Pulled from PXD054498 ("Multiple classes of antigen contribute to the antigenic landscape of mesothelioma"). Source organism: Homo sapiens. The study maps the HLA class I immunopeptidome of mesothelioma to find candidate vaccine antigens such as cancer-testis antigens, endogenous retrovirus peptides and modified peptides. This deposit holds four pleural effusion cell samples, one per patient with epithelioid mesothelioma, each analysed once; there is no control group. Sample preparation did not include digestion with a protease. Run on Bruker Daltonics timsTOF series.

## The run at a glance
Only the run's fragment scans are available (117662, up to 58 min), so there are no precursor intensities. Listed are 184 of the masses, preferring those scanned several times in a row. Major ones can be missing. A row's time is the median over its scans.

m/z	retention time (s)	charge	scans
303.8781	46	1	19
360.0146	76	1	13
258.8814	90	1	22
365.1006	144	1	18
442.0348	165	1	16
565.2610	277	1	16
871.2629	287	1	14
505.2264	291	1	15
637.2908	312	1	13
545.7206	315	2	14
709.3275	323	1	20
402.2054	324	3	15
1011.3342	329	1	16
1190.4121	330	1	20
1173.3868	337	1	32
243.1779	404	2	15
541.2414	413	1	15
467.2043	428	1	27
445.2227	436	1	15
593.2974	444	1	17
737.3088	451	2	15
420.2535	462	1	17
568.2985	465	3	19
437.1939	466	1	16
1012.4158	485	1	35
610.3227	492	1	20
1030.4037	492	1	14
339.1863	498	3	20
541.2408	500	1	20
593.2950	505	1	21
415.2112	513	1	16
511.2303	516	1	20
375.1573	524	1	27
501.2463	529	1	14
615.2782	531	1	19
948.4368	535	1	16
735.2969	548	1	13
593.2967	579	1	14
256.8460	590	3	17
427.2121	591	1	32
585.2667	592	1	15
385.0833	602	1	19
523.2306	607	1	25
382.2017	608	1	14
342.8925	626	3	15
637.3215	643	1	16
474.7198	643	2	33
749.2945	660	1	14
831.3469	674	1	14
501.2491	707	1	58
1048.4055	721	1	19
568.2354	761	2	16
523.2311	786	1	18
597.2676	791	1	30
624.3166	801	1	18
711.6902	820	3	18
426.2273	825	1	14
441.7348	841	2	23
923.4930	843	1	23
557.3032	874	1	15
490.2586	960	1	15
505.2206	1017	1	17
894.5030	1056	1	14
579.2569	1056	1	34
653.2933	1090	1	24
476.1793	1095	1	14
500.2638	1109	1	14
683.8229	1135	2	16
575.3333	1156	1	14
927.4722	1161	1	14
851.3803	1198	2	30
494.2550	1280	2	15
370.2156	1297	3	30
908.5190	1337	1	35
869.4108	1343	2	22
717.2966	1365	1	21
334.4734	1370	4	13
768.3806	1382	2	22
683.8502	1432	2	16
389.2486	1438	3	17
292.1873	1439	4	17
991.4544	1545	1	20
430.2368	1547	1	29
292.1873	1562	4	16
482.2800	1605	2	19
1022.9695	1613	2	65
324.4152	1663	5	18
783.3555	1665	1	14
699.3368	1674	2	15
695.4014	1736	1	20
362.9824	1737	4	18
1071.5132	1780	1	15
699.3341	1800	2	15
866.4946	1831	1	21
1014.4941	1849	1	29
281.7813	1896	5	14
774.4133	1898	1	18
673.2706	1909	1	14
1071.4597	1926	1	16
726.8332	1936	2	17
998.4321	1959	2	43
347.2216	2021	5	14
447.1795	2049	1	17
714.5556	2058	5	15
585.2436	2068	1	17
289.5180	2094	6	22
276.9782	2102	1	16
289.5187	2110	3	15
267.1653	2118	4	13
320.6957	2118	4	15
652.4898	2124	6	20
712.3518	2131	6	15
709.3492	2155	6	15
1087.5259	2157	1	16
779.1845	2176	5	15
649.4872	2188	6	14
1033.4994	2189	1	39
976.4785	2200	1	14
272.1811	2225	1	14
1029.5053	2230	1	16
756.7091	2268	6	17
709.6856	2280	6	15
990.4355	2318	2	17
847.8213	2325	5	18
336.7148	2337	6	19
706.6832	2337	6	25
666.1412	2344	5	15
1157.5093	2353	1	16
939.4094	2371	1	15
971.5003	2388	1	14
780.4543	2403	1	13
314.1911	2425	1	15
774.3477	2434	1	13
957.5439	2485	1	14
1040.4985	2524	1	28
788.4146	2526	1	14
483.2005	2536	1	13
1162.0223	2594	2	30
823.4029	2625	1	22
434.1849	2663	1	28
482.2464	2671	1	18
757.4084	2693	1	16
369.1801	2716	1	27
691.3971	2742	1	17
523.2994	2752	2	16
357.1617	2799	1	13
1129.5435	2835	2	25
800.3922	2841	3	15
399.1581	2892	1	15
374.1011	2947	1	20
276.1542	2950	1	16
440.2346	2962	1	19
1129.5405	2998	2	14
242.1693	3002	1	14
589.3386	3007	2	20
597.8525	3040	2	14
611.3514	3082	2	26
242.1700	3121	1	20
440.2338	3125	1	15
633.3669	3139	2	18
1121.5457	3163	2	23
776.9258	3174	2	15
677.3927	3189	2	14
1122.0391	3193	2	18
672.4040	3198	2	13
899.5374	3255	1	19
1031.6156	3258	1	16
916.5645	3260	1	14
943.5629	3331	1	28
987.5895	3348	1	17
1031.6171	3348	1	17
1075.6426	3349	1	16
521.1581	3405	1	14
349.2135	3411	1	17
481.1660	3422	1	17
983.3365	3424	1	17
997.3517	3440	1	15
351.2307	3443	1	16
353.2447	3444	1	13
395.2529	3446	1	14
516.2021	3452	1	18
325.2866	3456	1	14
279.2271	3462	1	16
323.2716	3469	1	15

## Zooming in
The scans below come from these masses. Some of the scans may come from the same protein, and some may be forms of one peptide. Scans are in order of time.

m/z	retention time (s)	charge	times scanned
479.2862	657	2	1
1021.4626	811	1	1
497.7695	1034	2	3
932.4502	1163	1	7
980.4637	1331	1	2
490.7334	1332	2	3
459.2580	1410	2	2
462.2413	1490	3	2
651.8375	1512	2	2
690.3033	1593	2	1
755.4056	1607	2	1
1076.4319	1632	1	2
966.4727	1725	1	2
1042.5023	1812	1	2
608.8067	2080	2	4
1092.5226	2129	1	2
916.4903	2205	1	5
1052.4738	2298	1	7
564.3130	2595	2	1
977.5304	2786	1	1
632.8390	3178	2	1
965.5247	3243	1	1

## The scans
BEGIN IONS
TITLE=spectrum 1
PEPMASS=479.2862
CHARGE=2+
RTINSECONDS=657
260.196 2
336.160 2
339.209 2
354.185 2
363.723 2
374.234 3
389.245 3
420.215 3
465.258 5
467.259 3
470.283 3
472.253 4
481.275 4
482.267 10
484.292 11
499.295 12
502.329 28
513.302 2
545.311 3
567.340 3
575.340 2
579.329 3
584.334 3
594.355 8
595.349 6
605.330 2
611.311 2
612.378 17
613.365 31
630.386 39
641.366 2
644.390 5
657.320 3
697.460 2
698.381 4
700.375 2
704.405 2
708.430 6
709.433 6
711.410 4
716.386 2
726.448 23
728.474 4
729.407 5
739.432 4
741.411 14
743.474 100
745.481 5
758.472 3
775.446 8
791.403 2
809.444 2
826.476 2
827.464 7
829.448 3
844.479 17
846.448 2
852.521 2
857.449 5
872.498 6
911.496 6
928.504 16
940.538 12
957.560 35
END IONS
Interpretation: DVIQKNKL
How sure: very strong, 99%
Source protein: CDK-activating kinase assembly factor MAT1 (MNAT1, P51948)
Peaks accounted for:
m/z 260.196: y2
m/z 363.723: y6-NH3 2+
m/z 374.234: y3
m/z 470.283: precursor-H2O 2+
m/z 499.295: internal QKNK
m/z 502.329: y4
m/z 584.334: b5
m/z 613.365: y5-NH3
m/z 630.386: y5
m/z 698.381: b6
m/z 726.448: y6-NH3
m/z 743.474: y6
m/z 809.444: b7-NH3
m/z 826.476: b7
m/z 957.560: precursor

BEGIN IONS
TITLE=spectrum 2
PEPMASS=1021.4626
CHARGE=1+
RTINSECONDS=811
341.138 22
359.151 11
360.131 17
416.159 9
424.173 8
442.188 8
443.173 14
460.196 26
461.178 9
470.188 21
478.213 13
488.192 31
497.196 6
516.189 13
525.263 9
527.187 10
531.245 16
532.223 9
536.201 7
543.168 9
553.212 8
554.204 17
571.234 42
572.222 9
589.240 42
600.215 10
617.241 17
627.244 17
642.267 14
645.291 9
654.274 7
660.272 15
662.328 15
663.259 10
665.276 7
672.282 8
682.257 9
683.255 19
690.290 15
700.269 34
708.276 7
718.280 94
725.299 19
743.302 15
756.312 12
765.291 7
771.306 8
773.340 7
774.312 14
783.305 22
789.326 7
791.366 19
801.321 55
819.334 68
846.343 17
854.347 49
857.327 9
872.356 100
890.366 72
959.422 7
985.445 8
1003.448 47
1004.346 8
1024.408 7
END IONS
Interpretation: TEETQETAL
How sure: very strong, 99%
Source protein: Ankyrin repeat and KH domain-containing protein 1 (ANKHD1, Q8IWZ3) (or a close relative)
Peaks accounted for:
m/z 341.138: internal ETQ-H2O
m/z 359.151: internal ETQ
m/z 360.131: b3
m/z 443.173: b4-H2O
m/z 460.196: internal TQET
m/z 461.178: b4
m/z 488.192: internal EETQ
m/z 571.234: b5-H2O
m/z 572.222: b5-NH3
m/z 589.240: b5
m/z 645.291: y6-NH3
m/z 662.328: y6
m/z 690.290: a6
m/z 700.269: b6-H2O
m/z 718.280: b6
m/z 791.366: y7
m/z 801.321: b7-H2O
m/z 819.334: b7
m/z 872.356: b8-H2O
m/z 890.366: b8
m/z 1003.448: precursor-H2O

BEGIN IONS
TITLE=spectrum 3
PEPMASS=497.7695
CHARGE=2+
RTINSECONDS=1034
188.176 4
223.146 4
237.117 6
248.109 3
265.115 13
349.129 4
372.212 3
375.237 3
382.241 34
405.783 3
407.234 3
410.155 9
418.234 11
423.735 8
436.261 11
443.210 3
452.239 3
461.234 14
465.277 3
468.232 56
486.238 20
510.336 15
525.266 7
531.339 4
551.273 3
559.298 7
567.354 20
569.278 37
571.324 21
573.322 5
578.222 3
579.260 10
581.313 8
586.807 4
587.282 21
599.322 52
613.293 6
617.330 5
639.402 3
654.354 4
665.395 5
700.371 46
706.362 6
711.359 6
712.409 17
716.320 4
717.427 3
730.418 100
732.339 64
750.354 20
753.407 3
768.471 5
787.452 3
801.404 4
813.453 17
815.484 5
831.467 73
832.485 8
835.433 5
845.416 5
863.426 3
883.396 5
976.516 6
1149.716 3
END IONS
Interpretation: YTYGKHIL
How sure: very strong, 99%
Source protein: Pumilio homolog 1 (PUM1, Q14671) (or a close relative)
Peaks accounted for:
m/z 237.117: a2
m/z 265.115: b2
m/z 382.241: y3
m/z 407.234: y7-H2O 2+
m/z 436.261: internal GKHI
m/z 486.238: internal YGKH
m/z 510.336: y4
m/z 567.354: y5
m/z 613.293: b5
m/z 730.418: y6
m/z 732.339: b6-H2O
m/z 750.354: b6
m/z 813.453: y7-H2O
m/z 831.467: y7
m/z 835.433: a7
m/z 845.416: b7-H2O
m/z 863.426: b7

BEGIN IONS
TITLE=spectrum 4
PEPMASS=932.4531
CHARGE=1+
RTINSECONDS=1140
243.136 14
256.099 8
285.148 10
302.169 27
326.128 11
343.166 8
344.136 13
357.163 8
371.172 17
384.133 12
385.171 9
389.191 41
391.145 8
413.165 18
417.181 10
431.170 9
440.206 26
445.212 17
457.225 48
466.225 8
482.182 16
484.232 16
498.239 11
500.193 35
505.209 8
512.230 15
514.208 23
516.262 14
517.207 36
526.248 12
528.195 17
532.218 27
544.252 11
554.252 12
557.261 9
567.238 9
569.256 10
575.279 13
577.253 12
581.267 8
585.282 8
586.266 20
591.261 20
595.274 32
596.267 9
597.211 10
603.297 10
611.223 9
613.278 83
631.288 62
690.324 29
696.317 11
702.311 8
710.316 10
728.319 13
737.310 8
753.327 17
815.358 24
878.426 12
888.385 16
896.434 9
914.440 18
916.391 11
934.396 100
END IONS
Interpretation: IEVDSSPSV
How sure: very strong, 99%
Source protein: Ras-related protein Rap-2a (RAP2A, P10114) (or a close relative)
Peaks accounted for:
m/z 243.136: b2
m/z 302.169: y3
m/z 326.128: internal EVD-H2O
m/z 344.136: internal EVD
m/z 389.191: y4
m/z 431.170: internal EVDS
m/z 457.225: b4
m/z 516.262: a5
m/z 526.248: b5-H2O
m/z 544.252: b5
m/z 591.261: y6
m/z 603.297: a6
m/z 613.278: b6-H2O
m/z 631.288: b6
m/z 690.324: y7
m/z 710.316: b7-H2O
m/z 728.319: b7
m/z 815.358: b8
m/z 914.440: precursor-H2O

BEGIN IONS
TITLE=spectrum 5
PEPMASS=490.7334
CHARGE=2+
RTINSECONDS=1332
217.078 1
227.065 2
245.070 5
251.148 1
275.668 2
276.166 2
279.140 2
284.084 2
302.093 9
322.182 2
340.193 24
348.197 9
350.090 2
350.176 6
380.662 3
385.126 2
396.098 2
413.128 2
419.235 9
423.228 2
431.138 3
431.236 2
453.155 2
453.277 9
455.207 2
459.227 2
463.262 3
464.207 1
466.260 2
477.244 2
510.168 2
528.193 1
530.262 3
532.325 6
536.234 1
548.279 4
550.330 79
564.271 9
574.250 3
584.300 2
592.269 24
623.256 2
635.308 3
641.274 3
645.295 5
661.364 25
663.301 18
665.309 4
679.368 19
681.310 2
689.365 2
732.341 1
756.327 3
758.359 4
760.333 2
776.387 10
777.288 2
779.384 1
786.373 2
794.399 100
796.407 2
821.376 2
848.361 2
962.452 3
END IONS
Interpretation: GEDEPLHAL
How sure: very strong, 99%
Source protein: Splicing factor 1 (SF1, Q15637)
Peaks accounted for:
m/z 217.078: internal ED-CO
m/z 227.065: internal ED-H2O
m/z 245.070: internal ED
m/z 251.148: internal LH
m/z 275.668: y5 2+
m/z 284.084: b3-H2O
m/z 302.093: b3
m/z 322.182: y3-H2O
m/z 340.193: y3
m/z 348.197: internal PLH
m/z 380.662: b7-H2O 2+
m/z 413.128: b4-H2O
m/z 419.235: internal PLHA
m/z 431.138: b4
m/z 453.277: y4
m/z 455.207: internal DEPL
m/z 477.244: internal EPLH
m/z 510.168: b5-H2O
m/z 528.193: b5
m/z 550.330: y5
m/z 623.256: b6-H2O
m/z 641.274: b6
m/z 661.364: y6-H2O
m/z 679.368: y6
m/z 760.333: b7-H2O
m/z 776.387: y7-H2O
m/z 794.399: y7

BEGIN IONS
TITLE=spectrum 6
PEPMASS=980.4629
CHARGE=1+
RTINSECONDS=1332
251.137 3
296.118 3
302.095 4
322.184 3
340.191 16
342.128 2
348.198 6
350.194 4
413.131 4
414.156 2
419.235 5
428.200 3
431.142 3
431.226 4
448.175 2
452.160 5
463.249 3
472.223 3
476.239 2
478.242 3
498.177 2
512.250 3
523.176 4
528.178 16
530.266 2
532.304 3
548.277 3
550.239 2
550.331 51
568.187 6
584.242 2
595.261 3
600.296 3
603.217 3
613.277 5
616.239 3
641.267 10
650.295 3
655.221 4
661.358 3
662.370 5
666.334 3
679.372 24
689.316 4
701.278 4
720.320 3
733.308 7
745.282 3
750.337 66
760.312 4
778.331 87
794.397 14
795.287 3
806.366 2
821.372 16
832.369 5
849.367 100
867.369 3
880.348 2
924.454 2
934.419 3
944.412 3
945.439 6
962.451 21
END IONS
Same neutral mass as scan 5, at another charge and at about the same time. Recurring here: scan 5's b3, b4, b6, y3, y5, y6 and y7.
Interpretation: GEDEPLHAL
How sure: very strong, 99%
Source protein: Splicing factor 1 (SF1, Q15637)
Peaks accounted for:
m/z 302.095: b3
m/z 322.184: y3-H2O
m/z 340.191: y3
m/z 342.128: internal DEP
m/z 348.198: internal PLH
m/z 413.131: b4-H2O
m/z 419.235: internal PLHA
m/z 431.142: b4
m/z 550.331: y5
m/z 613.277: a6
m/z 641.267: b6
m/z 661.358: y6-H2O
m/z 679.372: y6
m/z 750.337: a7
m/z 760.312: b7-H2O
m/z 778.331: b7
m/z 794.397: y7
m/z 821.372: a8
m/z 849.367: b8
m/z 962.451: precursor-H2O

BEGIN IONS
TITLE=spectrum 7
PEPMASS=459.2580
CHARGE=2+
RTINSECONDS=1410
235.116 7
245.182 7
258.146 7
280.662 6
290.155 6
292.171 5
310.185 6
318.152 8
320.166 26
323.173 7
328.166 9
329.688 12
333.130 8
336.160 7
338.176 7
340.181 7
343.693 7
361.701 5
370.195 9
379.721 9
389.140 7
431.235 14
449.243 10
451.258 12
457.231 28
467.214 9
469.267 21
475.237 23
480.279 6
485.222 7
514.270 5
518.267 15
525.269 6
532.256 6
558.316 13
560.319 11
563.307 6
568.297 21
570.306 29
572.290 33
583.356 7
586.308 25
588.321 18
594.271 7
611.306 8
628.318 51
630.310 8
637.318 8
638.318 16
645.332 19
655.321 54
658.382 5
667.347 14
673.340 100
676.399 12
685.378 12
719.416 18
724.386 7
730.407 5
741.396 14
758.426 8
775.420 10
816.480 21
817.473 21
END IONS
Interpretation: unidentified

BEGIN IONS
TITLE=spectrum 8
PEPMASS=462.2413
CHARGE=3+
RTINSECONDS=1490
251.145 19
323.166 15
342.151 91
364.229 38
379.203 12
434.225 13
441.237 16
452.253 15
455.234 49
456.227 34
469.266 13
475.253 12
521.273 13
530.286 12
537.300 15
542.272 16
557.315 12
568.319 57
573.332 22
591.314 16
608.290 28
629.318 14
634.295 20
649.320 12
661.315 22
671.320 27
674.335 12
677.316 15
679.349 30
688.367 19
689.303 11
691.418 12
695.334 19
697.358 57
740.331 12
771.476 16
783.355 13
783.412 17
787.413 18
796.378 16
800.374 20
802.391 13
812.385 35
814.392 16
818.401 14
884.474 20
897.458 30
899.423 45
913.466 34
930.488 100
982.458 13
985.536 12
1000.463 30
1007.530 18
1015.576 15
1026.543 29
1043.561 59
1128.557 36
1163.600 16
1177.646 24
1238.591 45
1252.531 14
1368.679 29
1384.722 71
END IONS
Interpretation: KQKTSDELLHW
How sure: very strong, 99%
Source protein: Probable ATP-dependent RNA helicase DDX60-like (DDX60L, Q5H9U9)
Peaks accounted for:
m/z 251.145: internal LH
m/z 342.151: y2
m/z 364.229: internal LLH
m/z 455.234: y3
m/z 469.266: b4-NH3
m/z 568.319: y4
m/z 573.332: b5
m/z 671.320: b6-NH3
m/z 679.349: y5-H2O
m/z 688.367: b6
m/z 697.358: y5
m/z 800.374: b7-NH3
m/z 812.385: y6
m/z 899.423: y7
m/z 913.466: b8-NH3
m/z 930.488: b8
m/z 982.458: y8-H2O
m/z 1000.463: y8
m/z 1015.576: a9
m/z 1026.543: b9-NH3
m/z 1043.561: b9
m/z 1128.557: y9
m/z 1163.600: b10-NH3
m/z 1238.591: y10-H2O
m/z 1384.722: precursor

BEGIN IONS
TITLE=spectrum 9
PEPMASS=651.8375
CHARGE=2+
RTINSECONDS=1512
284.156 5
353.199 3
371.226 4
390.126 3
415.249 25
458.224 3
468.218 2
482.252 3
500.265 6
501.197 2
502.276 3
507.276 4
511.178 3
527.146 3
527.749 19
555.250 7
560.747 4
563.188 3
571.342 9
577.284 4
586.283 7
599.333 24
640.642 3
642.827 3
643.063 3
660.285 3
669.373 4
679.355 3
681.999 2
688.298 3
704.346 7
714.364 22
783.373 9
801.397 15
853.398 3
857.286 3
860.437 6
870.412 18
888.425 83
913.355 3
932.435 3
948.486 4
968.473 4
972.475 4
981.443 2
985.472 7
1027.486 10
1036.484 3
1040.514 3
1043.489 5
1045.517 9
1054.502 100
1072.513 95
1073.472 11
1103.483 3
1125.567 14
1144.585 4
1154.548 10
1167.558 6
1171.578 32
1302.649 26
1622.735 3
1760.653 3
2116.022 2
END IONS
Interpretation: KEIEVDSSPSVL
How sure: very strong, 99%
Source protein: Ras-related protein Rap-2a (RAP2A, P10114) (or a close relative)
Peaks accounted for:
m/z 284.156: internal PSV
m/z 371.226: b3
m/z 415.249: y4
m/z 482.252: b4-H2O
m/z 500.265: b4
m/z 502.276: y5
m/z 527.749: b10-H2O 2+
m/z 571.342: a5
m/z 577.284: b11-H2O 2+
m/z 586.283: b11 2+
m/z 599.333: b5
m/z 642.827: precursor-H2O 2+
m/z 704.346: y7
m/z 714.364: b6
m/z 783.373: b7-H2O
m/z 801.397: b7
m/z 860.437: a8
m/z 870.412: b8-H2O
m/z 888.425: b8
m/z 932.435: y9
m/z 968.473: b9-NH3
m/z 985.472: b9
m/z 1027.486: y10-H2O
m/z 1045.517: y10
m/z 1054.502: b10-H2O
m/z 1072.513: b10
m/z 1154.548: b11-NH3
m/z 1171.578: b11
m/z 1302.649: precursor

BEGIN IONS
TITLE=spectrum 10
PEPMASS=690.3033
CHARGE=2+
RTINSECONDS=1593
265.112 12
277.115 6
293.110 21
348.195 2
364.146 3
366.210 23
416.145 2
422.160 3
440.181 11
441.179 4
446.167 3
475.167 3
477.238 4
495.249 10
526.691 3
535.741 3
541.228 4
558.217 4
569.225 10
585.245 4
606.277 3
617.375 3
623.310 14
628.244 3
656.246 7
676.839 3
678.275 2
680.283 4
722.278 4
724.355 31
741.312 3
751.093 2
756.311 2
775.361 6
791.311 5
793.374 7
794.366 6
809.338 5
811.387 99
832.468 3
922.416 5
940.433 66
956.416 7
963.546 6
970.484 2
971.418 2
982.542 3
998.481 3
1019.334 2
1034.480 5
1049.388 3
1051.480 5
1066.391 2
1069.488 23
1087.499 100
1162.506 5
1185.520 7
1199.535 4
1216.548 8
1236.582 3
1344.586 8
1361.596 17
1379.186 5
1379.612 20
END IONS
Interpretation: YEFESTQEPHL
How sure: very strong, 99%
Source protein: Probable ATP-dependent RNA helicase DDX60-like (DDX60L, Q5H9U9)
Peaks accounted for:
m/z 265.112: a2
m/z 277.115: internal EF
m/z 293.110: b2
m/z 348.195: y3-H2O
m/z 364.146: internal FES
m/z 366.210: y3
m/z 422.160: b3-H2O
m/z 440.181: b3
m/z 441.179: b3 M+1
m/z 477.238: y4-H2O
m/z 495.249: y4
m/z 535.741: y9-NH3 2+
m/z 541.228: a4
m/z 569.225: b4
m/z 606.277: y5-NH3
m/z 623.310: y5
m/z 656.246: b5
m/z 724.355: y6
m/z 793.374: y7-H2O
m/z 794.366: y7-NH3
m/z 811.387: y7
m/z 922.416: y8-H2O
m/z 940.433: y8
m/z 1069.488: y9-H2O
m/z 1087.499: y9
m/z 1199.535: y10-NH3
m/z 1216.548: y10
m/z 1379.612: precursor

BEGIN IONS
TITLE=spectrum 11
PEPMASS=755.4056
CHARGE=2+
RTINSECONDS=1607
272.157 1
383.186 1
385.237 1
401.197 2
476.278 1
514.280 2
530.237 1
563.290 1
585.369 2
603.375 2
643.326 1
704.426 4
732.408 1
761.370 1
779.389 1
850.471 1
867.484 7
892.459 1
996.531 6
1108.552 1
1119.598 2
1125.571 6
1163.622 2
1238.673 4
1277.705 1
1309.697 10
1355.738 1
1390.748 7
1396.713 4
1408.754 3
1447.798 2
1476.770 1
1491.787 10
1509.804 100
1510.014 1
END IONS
Interpretation: unassigned

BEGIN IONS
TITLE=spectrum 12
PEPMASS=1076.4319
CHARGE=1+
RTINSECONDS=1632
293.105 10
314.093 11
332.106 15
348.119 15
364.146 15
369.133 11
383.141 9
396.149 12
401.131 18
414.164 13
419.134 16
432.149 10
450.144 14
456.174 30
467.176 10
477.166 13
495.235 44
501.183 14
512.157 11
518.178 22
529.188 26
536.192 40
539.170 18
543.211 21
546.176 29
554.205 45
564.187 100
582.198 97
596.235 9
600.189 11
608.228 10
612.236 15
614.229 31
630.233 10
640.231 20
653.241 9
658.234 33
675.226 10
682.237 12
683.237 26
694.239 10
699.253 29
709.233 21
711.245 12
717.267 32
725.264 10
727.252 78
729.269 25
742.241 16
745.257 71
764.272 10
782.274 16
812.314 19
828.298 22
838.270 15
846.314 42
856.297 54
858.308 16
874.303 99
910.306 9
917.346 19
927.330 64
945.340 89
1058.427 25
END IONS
Interpretation: SEDSYYEAL
How sure: very strong, 99%
Source protein: SAP30-binding protein (SAP30BP, Q9UHR5)
Peaks accounted for:
m/z 293.105: internal YE
m/z 332.106: b3
m/z 364.146: internal YEA
m/z 396.149: internal SYY-H2O
m/z 401.131: b4-H2O
m/z 414.164: internal SYY
m/z 419.134: b4
m/z 456.174: internal YYE
m/z 495.235: y4
m/z 529.188: internal DSYY
m/z 543.211: internal SYYE
m/z 554.205: a5
m/z 564.187: b5-H2O
m/z 582.198: b5
m/z 717.267: a6
m/z 727.252: b6-H2O
m/z 745.257: b6
m/z 846.314: a7
m/z 856.297: b7-H2O
m/z 874.303: b7
m/z 917.346: a8
m/z 927.330: b8-H2O
m/z 945.340: b8
m/z 1058.427: precursor-H2O

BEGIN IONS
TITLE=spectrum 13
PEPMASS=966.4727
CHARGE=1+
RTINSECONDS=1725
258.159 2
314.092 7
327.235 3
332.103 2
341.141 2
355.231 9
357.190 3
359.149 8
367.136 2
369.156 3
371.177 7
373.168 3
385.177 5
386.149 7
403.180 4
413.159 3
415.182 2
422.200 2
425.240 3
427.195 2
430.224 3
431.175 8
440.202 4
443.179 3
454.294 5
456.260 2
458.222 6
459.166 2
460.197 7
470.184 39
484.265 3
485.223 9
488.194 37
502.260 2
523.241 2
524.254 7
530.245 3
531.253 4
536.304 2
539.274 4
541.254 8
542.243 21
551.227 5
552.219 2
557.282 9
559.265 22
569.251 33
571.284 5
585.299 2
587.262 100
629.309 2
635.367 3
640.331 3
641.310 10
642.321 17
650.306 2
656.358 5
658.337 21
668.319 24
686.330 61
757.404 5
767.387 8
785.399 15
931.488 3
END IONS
Interpretation: ESDVGVVVY
How sure: very strong, 99%
Source protein: Probable ATP-dependent RNA helicase DDX60-like (DDX60L, Q5H9U9)
Peaks accounted for:
m/z 332.103: b3
m/z 355.231: internal VGVV
m/z 359.149: internal SDVG
m/z 403.180: a4
m/z 413.159: b4-H2O
m/z 431.175: b4
m/z 460.197: a5
m/z 470.184: b5-H2O
m/z 488.194: b5
m/z 536.304: y5
m/z 559.265: a6
m/z 569.251: b6-H2O
m/z 587.262: b6
m/z 635.367: y6
m/z 658.337: a7
m/z 668.319: b7-H2O
m/z 686.330: b7
m/z 757.404: a8
m/z 767.387: b8-H2O
m/z 785.399: b8

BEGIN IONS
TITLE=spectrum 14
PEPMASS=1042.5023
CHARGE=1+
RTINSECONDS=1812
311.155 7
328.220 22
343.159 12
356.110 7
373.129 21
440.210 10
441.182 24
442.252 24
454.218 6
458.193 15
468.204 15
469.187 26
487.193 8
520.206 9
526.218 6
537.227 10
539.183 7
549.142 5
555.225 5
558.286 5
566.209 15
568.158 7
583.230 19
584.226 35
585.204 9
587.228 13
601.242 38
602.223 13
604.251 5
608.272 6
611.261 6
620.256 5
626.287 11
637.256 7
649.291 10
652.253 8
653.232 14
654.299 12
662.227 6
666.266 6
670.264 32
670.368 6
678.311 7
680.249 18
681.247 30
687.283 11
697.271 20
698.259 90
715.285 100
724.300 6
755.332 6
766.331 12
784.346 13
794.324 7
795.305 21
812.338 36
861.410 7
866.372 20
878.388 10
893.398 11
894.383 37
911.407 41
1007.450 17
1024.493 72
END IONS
Interpretation: QEDLDNPVL
How sure: very strong, 99%
Source protein: Ankyrin repeat and KH domain-containing protein 1 (ANKHD1, Q8IWZ3)
Peaks accounted for:
m/z 328.220: y3
m/z 343.159: internal LDN
m/z 373.129: b3
m/z 440.210: internal LDNP
m/z 442.252: y4
m/z 468.204: b4-H2O
m/z 469.187: b4-NH3
m/z 583.230: b5-H2O
m/z 584.226: b5-NH3
m/z 601.242: b5
m/z 670.368: y6
m/z 687.283: a6
m/z 697.271: b6-H2O
m/z 698.259: b6-NH3
m/z 715.285: b6
m/z 784.346: a7
m/z 794.324: b7-H2O
m/z 795.305: b7-NH3
m/z 812.338: b7
m/z 893.398: b8-H2O
m/z 894.383: b8-NH3
m/z 911.407: b8
m/z 1024.493: precursor-H2O

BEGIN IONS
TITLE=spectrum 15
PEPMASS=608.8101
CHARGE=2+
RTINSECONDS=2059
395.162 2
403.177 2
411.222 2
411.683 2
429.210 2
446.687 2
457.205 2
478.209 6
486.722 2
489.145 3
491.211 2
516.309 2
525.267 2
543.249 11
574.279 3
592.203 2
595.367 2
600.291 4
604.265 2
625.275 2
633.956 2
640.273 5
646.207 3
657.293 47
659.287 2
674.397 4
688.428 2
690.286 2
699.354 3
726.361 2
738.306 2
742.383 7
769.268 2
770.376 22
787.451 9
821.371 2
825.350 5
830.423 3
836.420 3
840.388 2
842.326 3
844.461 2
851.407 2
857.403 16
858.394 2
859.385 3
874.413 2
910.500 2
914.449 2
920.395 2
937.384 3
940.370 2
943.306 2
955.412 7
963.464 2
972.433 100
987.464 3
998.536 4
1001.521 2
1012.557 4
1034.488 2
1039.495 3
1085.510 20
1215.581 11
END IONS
Interpretation: REEQNLSDLL
How sure: very strong, 99%
Source protein: Survival motor neuron protein (SMN1, Q16637)
Peaks accounted for:
m/z 429.210: b7 2+
m/z 478.209: b8-NH3 2+
m/z 486.722: b8 2+
m/z 543.249: b4
m/z 600.291: precursor-NH3 2+
m/z 640.273: b5-NH3
m/z 657.293: b5
m/z 742.383: a6
m/z 770.376: b6
m/z 840.388: b7-NH3
m/z 857.403: b7
m/z 858.394: b7 M+1
m/z 914.449: y8-NH3
m/z 955.412: b8-NH3
m/z 972.433: b8
m/z 1085.510: b9

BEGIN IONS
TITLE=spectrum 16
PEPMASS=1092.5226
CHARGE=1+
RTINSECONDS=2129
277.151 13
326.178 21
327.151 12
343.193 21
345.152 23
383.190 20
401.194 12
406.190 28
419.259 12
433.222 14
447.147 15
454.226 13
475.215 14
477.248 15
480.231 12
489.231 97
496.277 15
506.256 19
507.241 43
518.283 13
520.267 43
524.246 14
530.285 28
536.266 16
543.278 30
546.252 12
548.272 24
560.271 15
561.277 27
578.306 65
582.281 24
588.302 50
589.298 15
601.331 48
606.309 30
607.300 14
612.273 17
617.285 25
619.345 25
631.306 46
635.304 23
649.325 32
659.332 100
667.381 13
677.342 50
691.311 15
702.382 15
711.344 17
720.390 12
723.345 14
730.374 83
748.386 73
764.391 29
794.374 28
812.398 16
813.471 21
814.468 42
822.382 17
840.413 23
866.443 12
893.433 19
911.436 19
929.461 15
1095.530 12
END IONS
Interpretation: YLETVAAYY
How sure: very strong, 99%
Source protein: Interleukin-32 (IL32, P24001)
Peaks accounted for:
m/z 277.151: b2
m/z 343.193: internal TVAA
m/z 345.152: y2
m/z 401.194: internal ETVA
m/z 406.190: b3
m/z 489.231: b4-H2O
m/z 507.241: b4
m/z 578.306: a5
m/z 588.302: b5-H2O
m/z 589.298: b5-H2O M+1
m/z 606.309: b5
m/z 659.332: b6-H2O
m/z 677.342: b6
m/z 720.390: a7
m/z 730.374: b7-H2O
m/z 748.386: b7
m/z 893.433: b8-H2O
m/z 911.436: b8
m/z 929.461: y8

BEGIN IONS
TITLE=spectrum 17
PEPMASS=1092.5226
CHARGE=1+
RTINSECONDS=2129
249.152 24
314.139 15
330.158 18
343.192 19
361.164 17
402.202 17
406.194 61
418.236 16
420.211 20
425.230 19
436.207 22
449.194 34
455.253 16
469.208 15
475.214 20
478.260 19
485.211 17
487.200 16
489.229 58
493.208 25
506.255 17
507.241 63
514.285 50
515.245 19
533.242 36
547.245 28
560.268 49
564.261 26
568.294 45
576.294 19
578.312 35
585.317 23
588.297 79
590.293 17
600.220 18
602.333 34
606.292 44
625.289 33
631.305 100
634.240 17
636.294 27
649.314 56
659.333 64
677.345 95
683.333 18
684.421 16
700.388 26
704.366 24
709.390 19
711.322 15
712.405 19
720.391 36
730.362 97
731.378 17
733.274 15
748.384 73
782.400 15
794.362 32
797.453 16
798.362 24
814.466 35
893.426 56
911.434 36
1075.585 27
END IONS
Same precursor as scan 16 and at about the same time. Shared peaks include that scan's b3, b4, b6, b7 and b8.
Interpretation: YLETVAAYY
How sure: very strong, 99%
Source protein: Interleukin-32 (IL32, P24001)
Peaks accounted for:
m/z 249.152: a2
m/z 330.158: internal ETV
m/z 343.192: internal TVAA
m/z 406.194: b3
m/z 469.208: y4-H2O
m/z 489.229: b4-H2O
m/z 507.241: b4
m/z 588.297: b5-H2O
m/z 659.333: b6-H2O
m/z 677.345: b6
m/z 720.391: a7
m/z 730.362: b7-H2O
m/z 731.378: b7-H2O M+1
m/z 748.384: b7
m/z 798.362: y7-H2O
m/z 893.426: b8-H2O
m/z 911.434: b8

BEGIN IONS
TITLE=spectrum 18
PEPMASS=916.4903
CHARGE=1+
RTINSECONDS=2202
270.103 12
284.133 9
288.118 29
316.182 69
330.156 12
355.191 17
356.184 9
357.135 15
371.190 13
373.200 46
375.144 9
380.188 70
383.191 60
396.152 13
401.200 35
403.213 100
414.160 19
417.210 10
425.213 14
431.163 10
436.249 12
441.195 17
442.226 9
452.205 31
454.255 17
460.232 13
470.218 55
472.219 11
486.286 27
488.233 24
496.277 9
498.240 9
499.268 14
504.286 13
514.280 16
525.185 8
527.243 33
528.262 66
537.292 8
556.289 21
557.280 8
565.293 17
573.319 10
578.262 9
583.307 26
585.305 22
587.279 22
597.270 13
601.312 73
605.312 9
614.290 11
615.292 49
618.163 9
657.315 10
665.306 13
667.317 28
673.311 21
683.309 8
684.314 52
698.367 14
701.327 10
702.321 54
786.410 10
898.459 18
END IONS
Interpretation: AESIISPSL
How sure: strong, 95%
Source protein: Zinc finger protein 507 (ZNF507, Q8TCN5)
Peaks accounted for:
m/z 288.118: b3
m/z 316.182: y3
m/z 373.200: a4
m/z 383.191: b4-H2O
m/z 401.200: b4
m/z 403.213: y4
m/z 486.286: a5
m/z 496.277: b5-H2O
m/z 514.280: b5
m/z 573.319: a6
m/z 583.307: b6-H2O
m/z 601.312: b6
m/z 698.367: b7

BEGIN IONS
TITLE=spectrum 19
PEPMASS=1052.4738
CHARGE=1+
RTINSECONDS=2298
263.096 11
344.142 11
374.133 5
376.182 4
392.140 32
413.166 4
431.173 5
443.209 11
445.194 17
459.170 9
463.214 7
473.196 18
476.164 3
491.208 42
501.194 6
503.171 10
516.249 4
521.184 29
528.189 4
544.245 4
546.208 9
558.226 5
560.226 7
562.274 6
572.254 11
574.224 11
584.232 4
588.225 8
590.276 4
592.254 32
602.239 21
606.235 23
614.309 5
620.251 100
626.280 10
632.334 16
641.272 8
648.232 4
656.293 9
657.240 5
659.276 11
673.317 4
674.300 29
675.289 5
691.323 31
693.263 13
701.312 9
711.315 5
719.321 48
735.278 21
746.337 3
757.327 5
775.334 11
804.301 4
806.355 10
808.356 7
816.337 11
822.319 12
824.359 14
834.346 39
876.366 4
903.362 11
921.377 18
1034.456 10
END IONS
Interpretation: VEFDEVDSL
How sure: strong, 95%
Source protein: Eukaryotic translation initiation factor 4H (EIF4H, Q15056)
Peaks accounted for:
m/z 263.096: internal FD
m/z 344.142: internal DEV
m/z 374.133: internal EFD-H2O
m/z 376.182: b3
m/z 392.140: internal EFD
m/z 431.173: internal EVDS
m/z 459.170: internal DEVD
m/z 463.214: a4
m/z 473.196: b4-H2O
m/z 491.208: b4
m/z 521.184: internal EFDE
m/z 562.274: y5
m/z 592.254: a5
m/z 602.239: b5-H2O
m/z 620.251: b5
m/z 659.276: y6-H2O
m/z 691.323: a6
m/z 701.312: b6-H2O
m/z 719.321: b6
m/z 806.355: y7-H2O
m/z 816.337: b7-H2O
m/z 824.359: y7
m/z 834.346: b7
m/z 903.362: b8-H2O
m/z 921.377: b8
m/z 1034.456: precursor-H2O

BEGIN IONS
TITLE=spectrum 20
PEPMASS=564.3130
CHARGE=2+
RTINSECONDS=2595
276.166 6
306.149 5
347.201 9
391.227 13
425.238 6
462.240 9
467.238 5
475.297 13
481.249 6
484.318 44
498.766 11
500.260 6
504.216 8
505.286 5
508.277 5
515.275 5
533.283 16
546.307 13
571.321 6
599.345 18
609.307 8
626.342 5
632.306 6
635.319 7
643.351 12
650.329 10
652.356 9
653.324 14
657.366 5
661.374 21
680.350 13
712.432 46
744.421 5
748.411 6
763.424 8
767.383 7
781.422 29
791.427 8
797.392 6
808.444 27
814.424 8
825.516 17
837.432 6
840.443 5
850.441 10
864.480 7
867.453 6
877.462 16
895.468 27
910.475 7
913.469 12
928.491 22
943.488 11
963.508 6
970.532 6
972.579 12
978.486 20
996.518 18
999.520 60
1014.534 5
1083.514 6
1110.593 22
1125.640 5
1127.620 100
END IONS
Interpretation: KAFKWFSTL
How sure: very strong, 99%
Source protein: Zinc finger protein 431 (ZNF431, Q8TF32) (or a close relative)
Peaks accounted for:
m/z 276.166: internal FK
m/z 347.201: b3
m/z 462.240: internal FKW
m/z 467.238: y4
m/z 475.297: b4
m/z 498.766: b8 2+
m/z 500.260: y8 2+
m/z 533.283: internal AFKW
m/z 609.307: internal FKWF
m/z 635.319: y5-H2O
m/z 643.351: b5-H2O
m/z 653.324: y5
m/z 661.374: b5
m/z 763.424: y6-H2O
m/z 781.422: y6
m/z 791.427: b6-NH3
m/z 808.444: b6
m/z 877.462: b7-H2O
m/z 895.468: b7
m/z 910.475: y7-H2O
m/z 928.491: y7
m/z 978.486: b8-H2O
m/z 996.518: b8
m/z 999.520: y8
m/z 1127.620: precursor

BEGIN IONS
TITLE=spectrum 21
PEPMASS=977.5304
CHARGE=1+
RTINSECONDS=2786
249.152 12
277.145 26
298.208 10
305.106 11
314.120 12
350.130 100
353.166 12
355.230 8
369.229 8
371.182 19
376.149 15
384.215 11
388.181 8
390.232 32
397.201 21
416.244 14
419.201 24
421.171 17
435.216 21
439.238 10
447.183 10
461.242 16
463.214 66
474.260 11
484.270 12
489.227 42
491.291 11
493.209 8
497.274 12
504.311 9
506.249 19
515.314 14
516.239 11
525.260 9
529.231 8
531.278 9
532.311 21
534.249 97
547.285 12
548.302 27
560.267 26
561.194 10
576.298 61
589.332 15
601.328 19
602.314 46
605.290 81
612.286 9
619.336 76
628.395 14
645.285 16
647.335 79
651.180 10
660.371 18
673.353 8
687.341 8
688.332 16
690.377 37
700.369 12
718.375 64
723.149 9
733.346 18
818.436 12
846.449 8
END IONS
Interpretation: GEYLLAAQL
How sure: strong, 95%
Source protein: WD repeat-containing protein 18 (WDR18, Q9BV38)
Peaks accounted for:
m/z 298.208: internal LLA
m/z 350.130: b3
m/z 384.215: y4-H2O
m/z 390.232: internal YLL
m/z 435.216: a4
m/z 463.214: b4
m/z 515.314: y5
m/z 548.302: a5
m/z 576.298: b5
m/z 619.336: a6
m/z 628.395: y6
m/z 647.335: b6
m/z 690.377: a7
m/z 700.369: b7-H2O
m/z 718.375: b7

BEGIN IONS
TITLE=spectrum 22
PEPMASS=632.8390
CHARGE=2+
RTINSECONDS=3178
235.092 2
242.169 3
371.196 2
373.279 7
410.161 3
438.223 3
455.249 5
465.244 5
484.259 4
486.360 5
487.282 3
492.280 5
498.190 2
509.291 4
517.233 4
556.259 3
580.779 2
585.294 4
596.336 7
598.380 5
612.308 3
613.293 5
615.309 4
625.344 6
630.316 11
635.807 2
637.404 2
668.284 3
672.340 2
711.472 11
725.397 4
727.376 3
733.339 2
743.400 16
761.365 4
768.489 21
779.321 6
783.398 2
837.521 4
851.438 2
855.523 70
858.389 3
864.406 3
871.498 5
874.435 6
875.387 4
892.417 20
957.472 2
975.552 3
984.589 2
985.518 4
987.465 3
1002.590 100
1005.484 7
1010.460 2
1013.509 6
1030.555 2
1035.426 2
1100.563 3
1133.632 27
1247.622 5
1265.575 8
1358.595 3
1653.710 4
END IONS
Interpretation: MMFSGPQILKL
How sure: very strong, 99%
Source protein: Multidrug resistance-associated protein 1 (ABCC1, P33527)
Peaks accounted for:
m/z 235.092: a2
m/z 373.279: y3
m/z 410.161: b3
m/z 486.360: y4
m/z 711.472: y6
m/z 768.489: y7
m/z 779.321: b7
m/z 837.521: y8-H2O
m/z 855.523: y8
m/z 984.589: y9-H2O
m/z 987.465: b9-H2O
m/z 1002.590: y9
m/z 1005.484: b9
m/z 1133.632: y10

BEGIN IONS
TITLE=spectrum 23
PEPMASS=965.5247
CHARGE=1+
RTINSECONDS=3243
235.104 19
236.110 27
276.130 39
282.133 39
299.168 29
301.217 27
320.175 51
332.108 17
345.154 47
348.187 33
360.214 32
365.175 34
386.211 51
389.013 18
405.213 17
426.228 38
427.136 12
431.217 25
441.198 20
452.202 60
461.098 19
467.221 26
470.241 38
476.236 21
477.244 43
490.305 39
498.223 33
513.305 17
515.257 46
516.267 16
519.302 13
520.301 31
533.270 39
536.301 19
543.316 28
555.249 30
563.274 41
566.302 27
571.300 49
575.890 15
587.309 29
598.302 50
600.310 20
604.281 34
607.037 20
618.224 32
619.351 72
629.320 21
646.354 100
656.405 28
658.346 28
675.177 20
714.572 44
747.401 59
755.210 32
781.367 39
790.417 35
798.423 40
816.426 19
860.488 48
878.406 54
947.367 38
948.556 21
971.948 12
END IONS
Interpretation: SFLQGLTSL
How sure: strong, 95%
Source protein: Pleckstrin homology domain-containing family M member 1 (PLEKHM1, Q9Y4G2)
Peaks accounted for:
m/z 235.104: b2
m/z 299.168: internal LQG
m/z 320.175: y3
m/z 348.187: b3
m/z 476.236: b4
m/z 515.257: b5-H2O
m/z 516.267: b5-H2O M+1
m/z 533.270: b5
m/z 600.310: y6-H2O
m/z 629.320: b6-NH3
m/z 646.354: b6
m/z 747.401: b7
m/z 816.426: b8-H2O
m/z 860.488: y8-H2O

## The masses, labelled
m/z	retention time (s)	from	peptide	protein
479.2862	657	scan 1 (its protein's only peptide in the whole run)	DVIQKNKL	MNAT1 (rests on one peptide)
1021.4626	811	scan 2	TEETQETAL	ANKHD1 (or a close relative)
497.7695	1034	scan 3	YTYGKHIL	PUM1 (or a close relative)
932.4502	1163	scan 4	IEVDSSPSV	RAP2A (or a close relative)
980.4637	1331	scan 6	GEDEPLHAL	SF1
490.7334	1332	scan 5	GEDEPLHAL	SF1
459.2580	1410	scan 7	unknown	-
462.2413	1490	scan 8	KQKTSDELLHW	DDX60L
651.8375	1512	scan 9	KEIEVDSSPSVL	RAP2A (or a close relative)
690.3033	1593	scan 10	YEFESTQEPHL	DDX60L
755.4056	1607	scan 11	unknown	-
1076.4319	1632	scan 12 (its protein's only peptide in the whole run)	SEDSYYEAL	SAP30BP (rests on one peptide)
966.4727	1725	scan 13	ESDVGVVVY	DDX60L
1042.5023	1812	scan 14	QEDLDNPVL	ANKHD1
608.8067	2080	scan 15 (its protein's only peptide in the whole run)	REEQNLSDLL	SMN1 (rests on one peptide)
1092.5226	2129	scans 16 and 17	YLETVAAYY	IL32
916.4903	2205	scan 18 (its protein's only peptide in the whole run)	AESIISPSL	ZNF507 (rests on one peptide)
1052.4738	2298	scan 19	VEFDEVDSL	EIF4H
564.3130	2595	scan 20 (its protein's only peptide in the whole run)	KAFKWFSTL	ZNF431 (or a close relative) (rests on one peptide)
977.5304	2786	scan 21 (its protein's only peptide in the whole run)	GEYLLAAQL	WDR18 (rests on one peptide)
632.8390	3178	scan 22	MMFSGPQILKL	ABCC1
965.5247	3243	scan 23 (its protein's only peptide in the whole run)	SFLQGLTSL	PLEKHM1 (rests on one peptide)

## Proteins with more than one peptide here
- Scans 2 and 14: 2 peptides of Ankyrin repeat and KH domain-containing protein 1 (ANKHD1, Q8IWZ3). These scans cover residues 110-118 and 501-509 of its 2542 residues. 1 of the peptides could also come from a close relative.
- Scans 4 and 9: 2 peptides of Ras-related protein Rap-2a (RAP2A, P10114). These scans cover residues 42-53 of its 183 residues. Each could also come from a close relative.
- Scans 8, 10 and 13: 3 peptides of Probable ATP-dependent RNA helicase DDX60-like (DDX60L, Q5H9U9). These scans cover residues 373-383, 477-487 and 785-793 of its 1706 residues.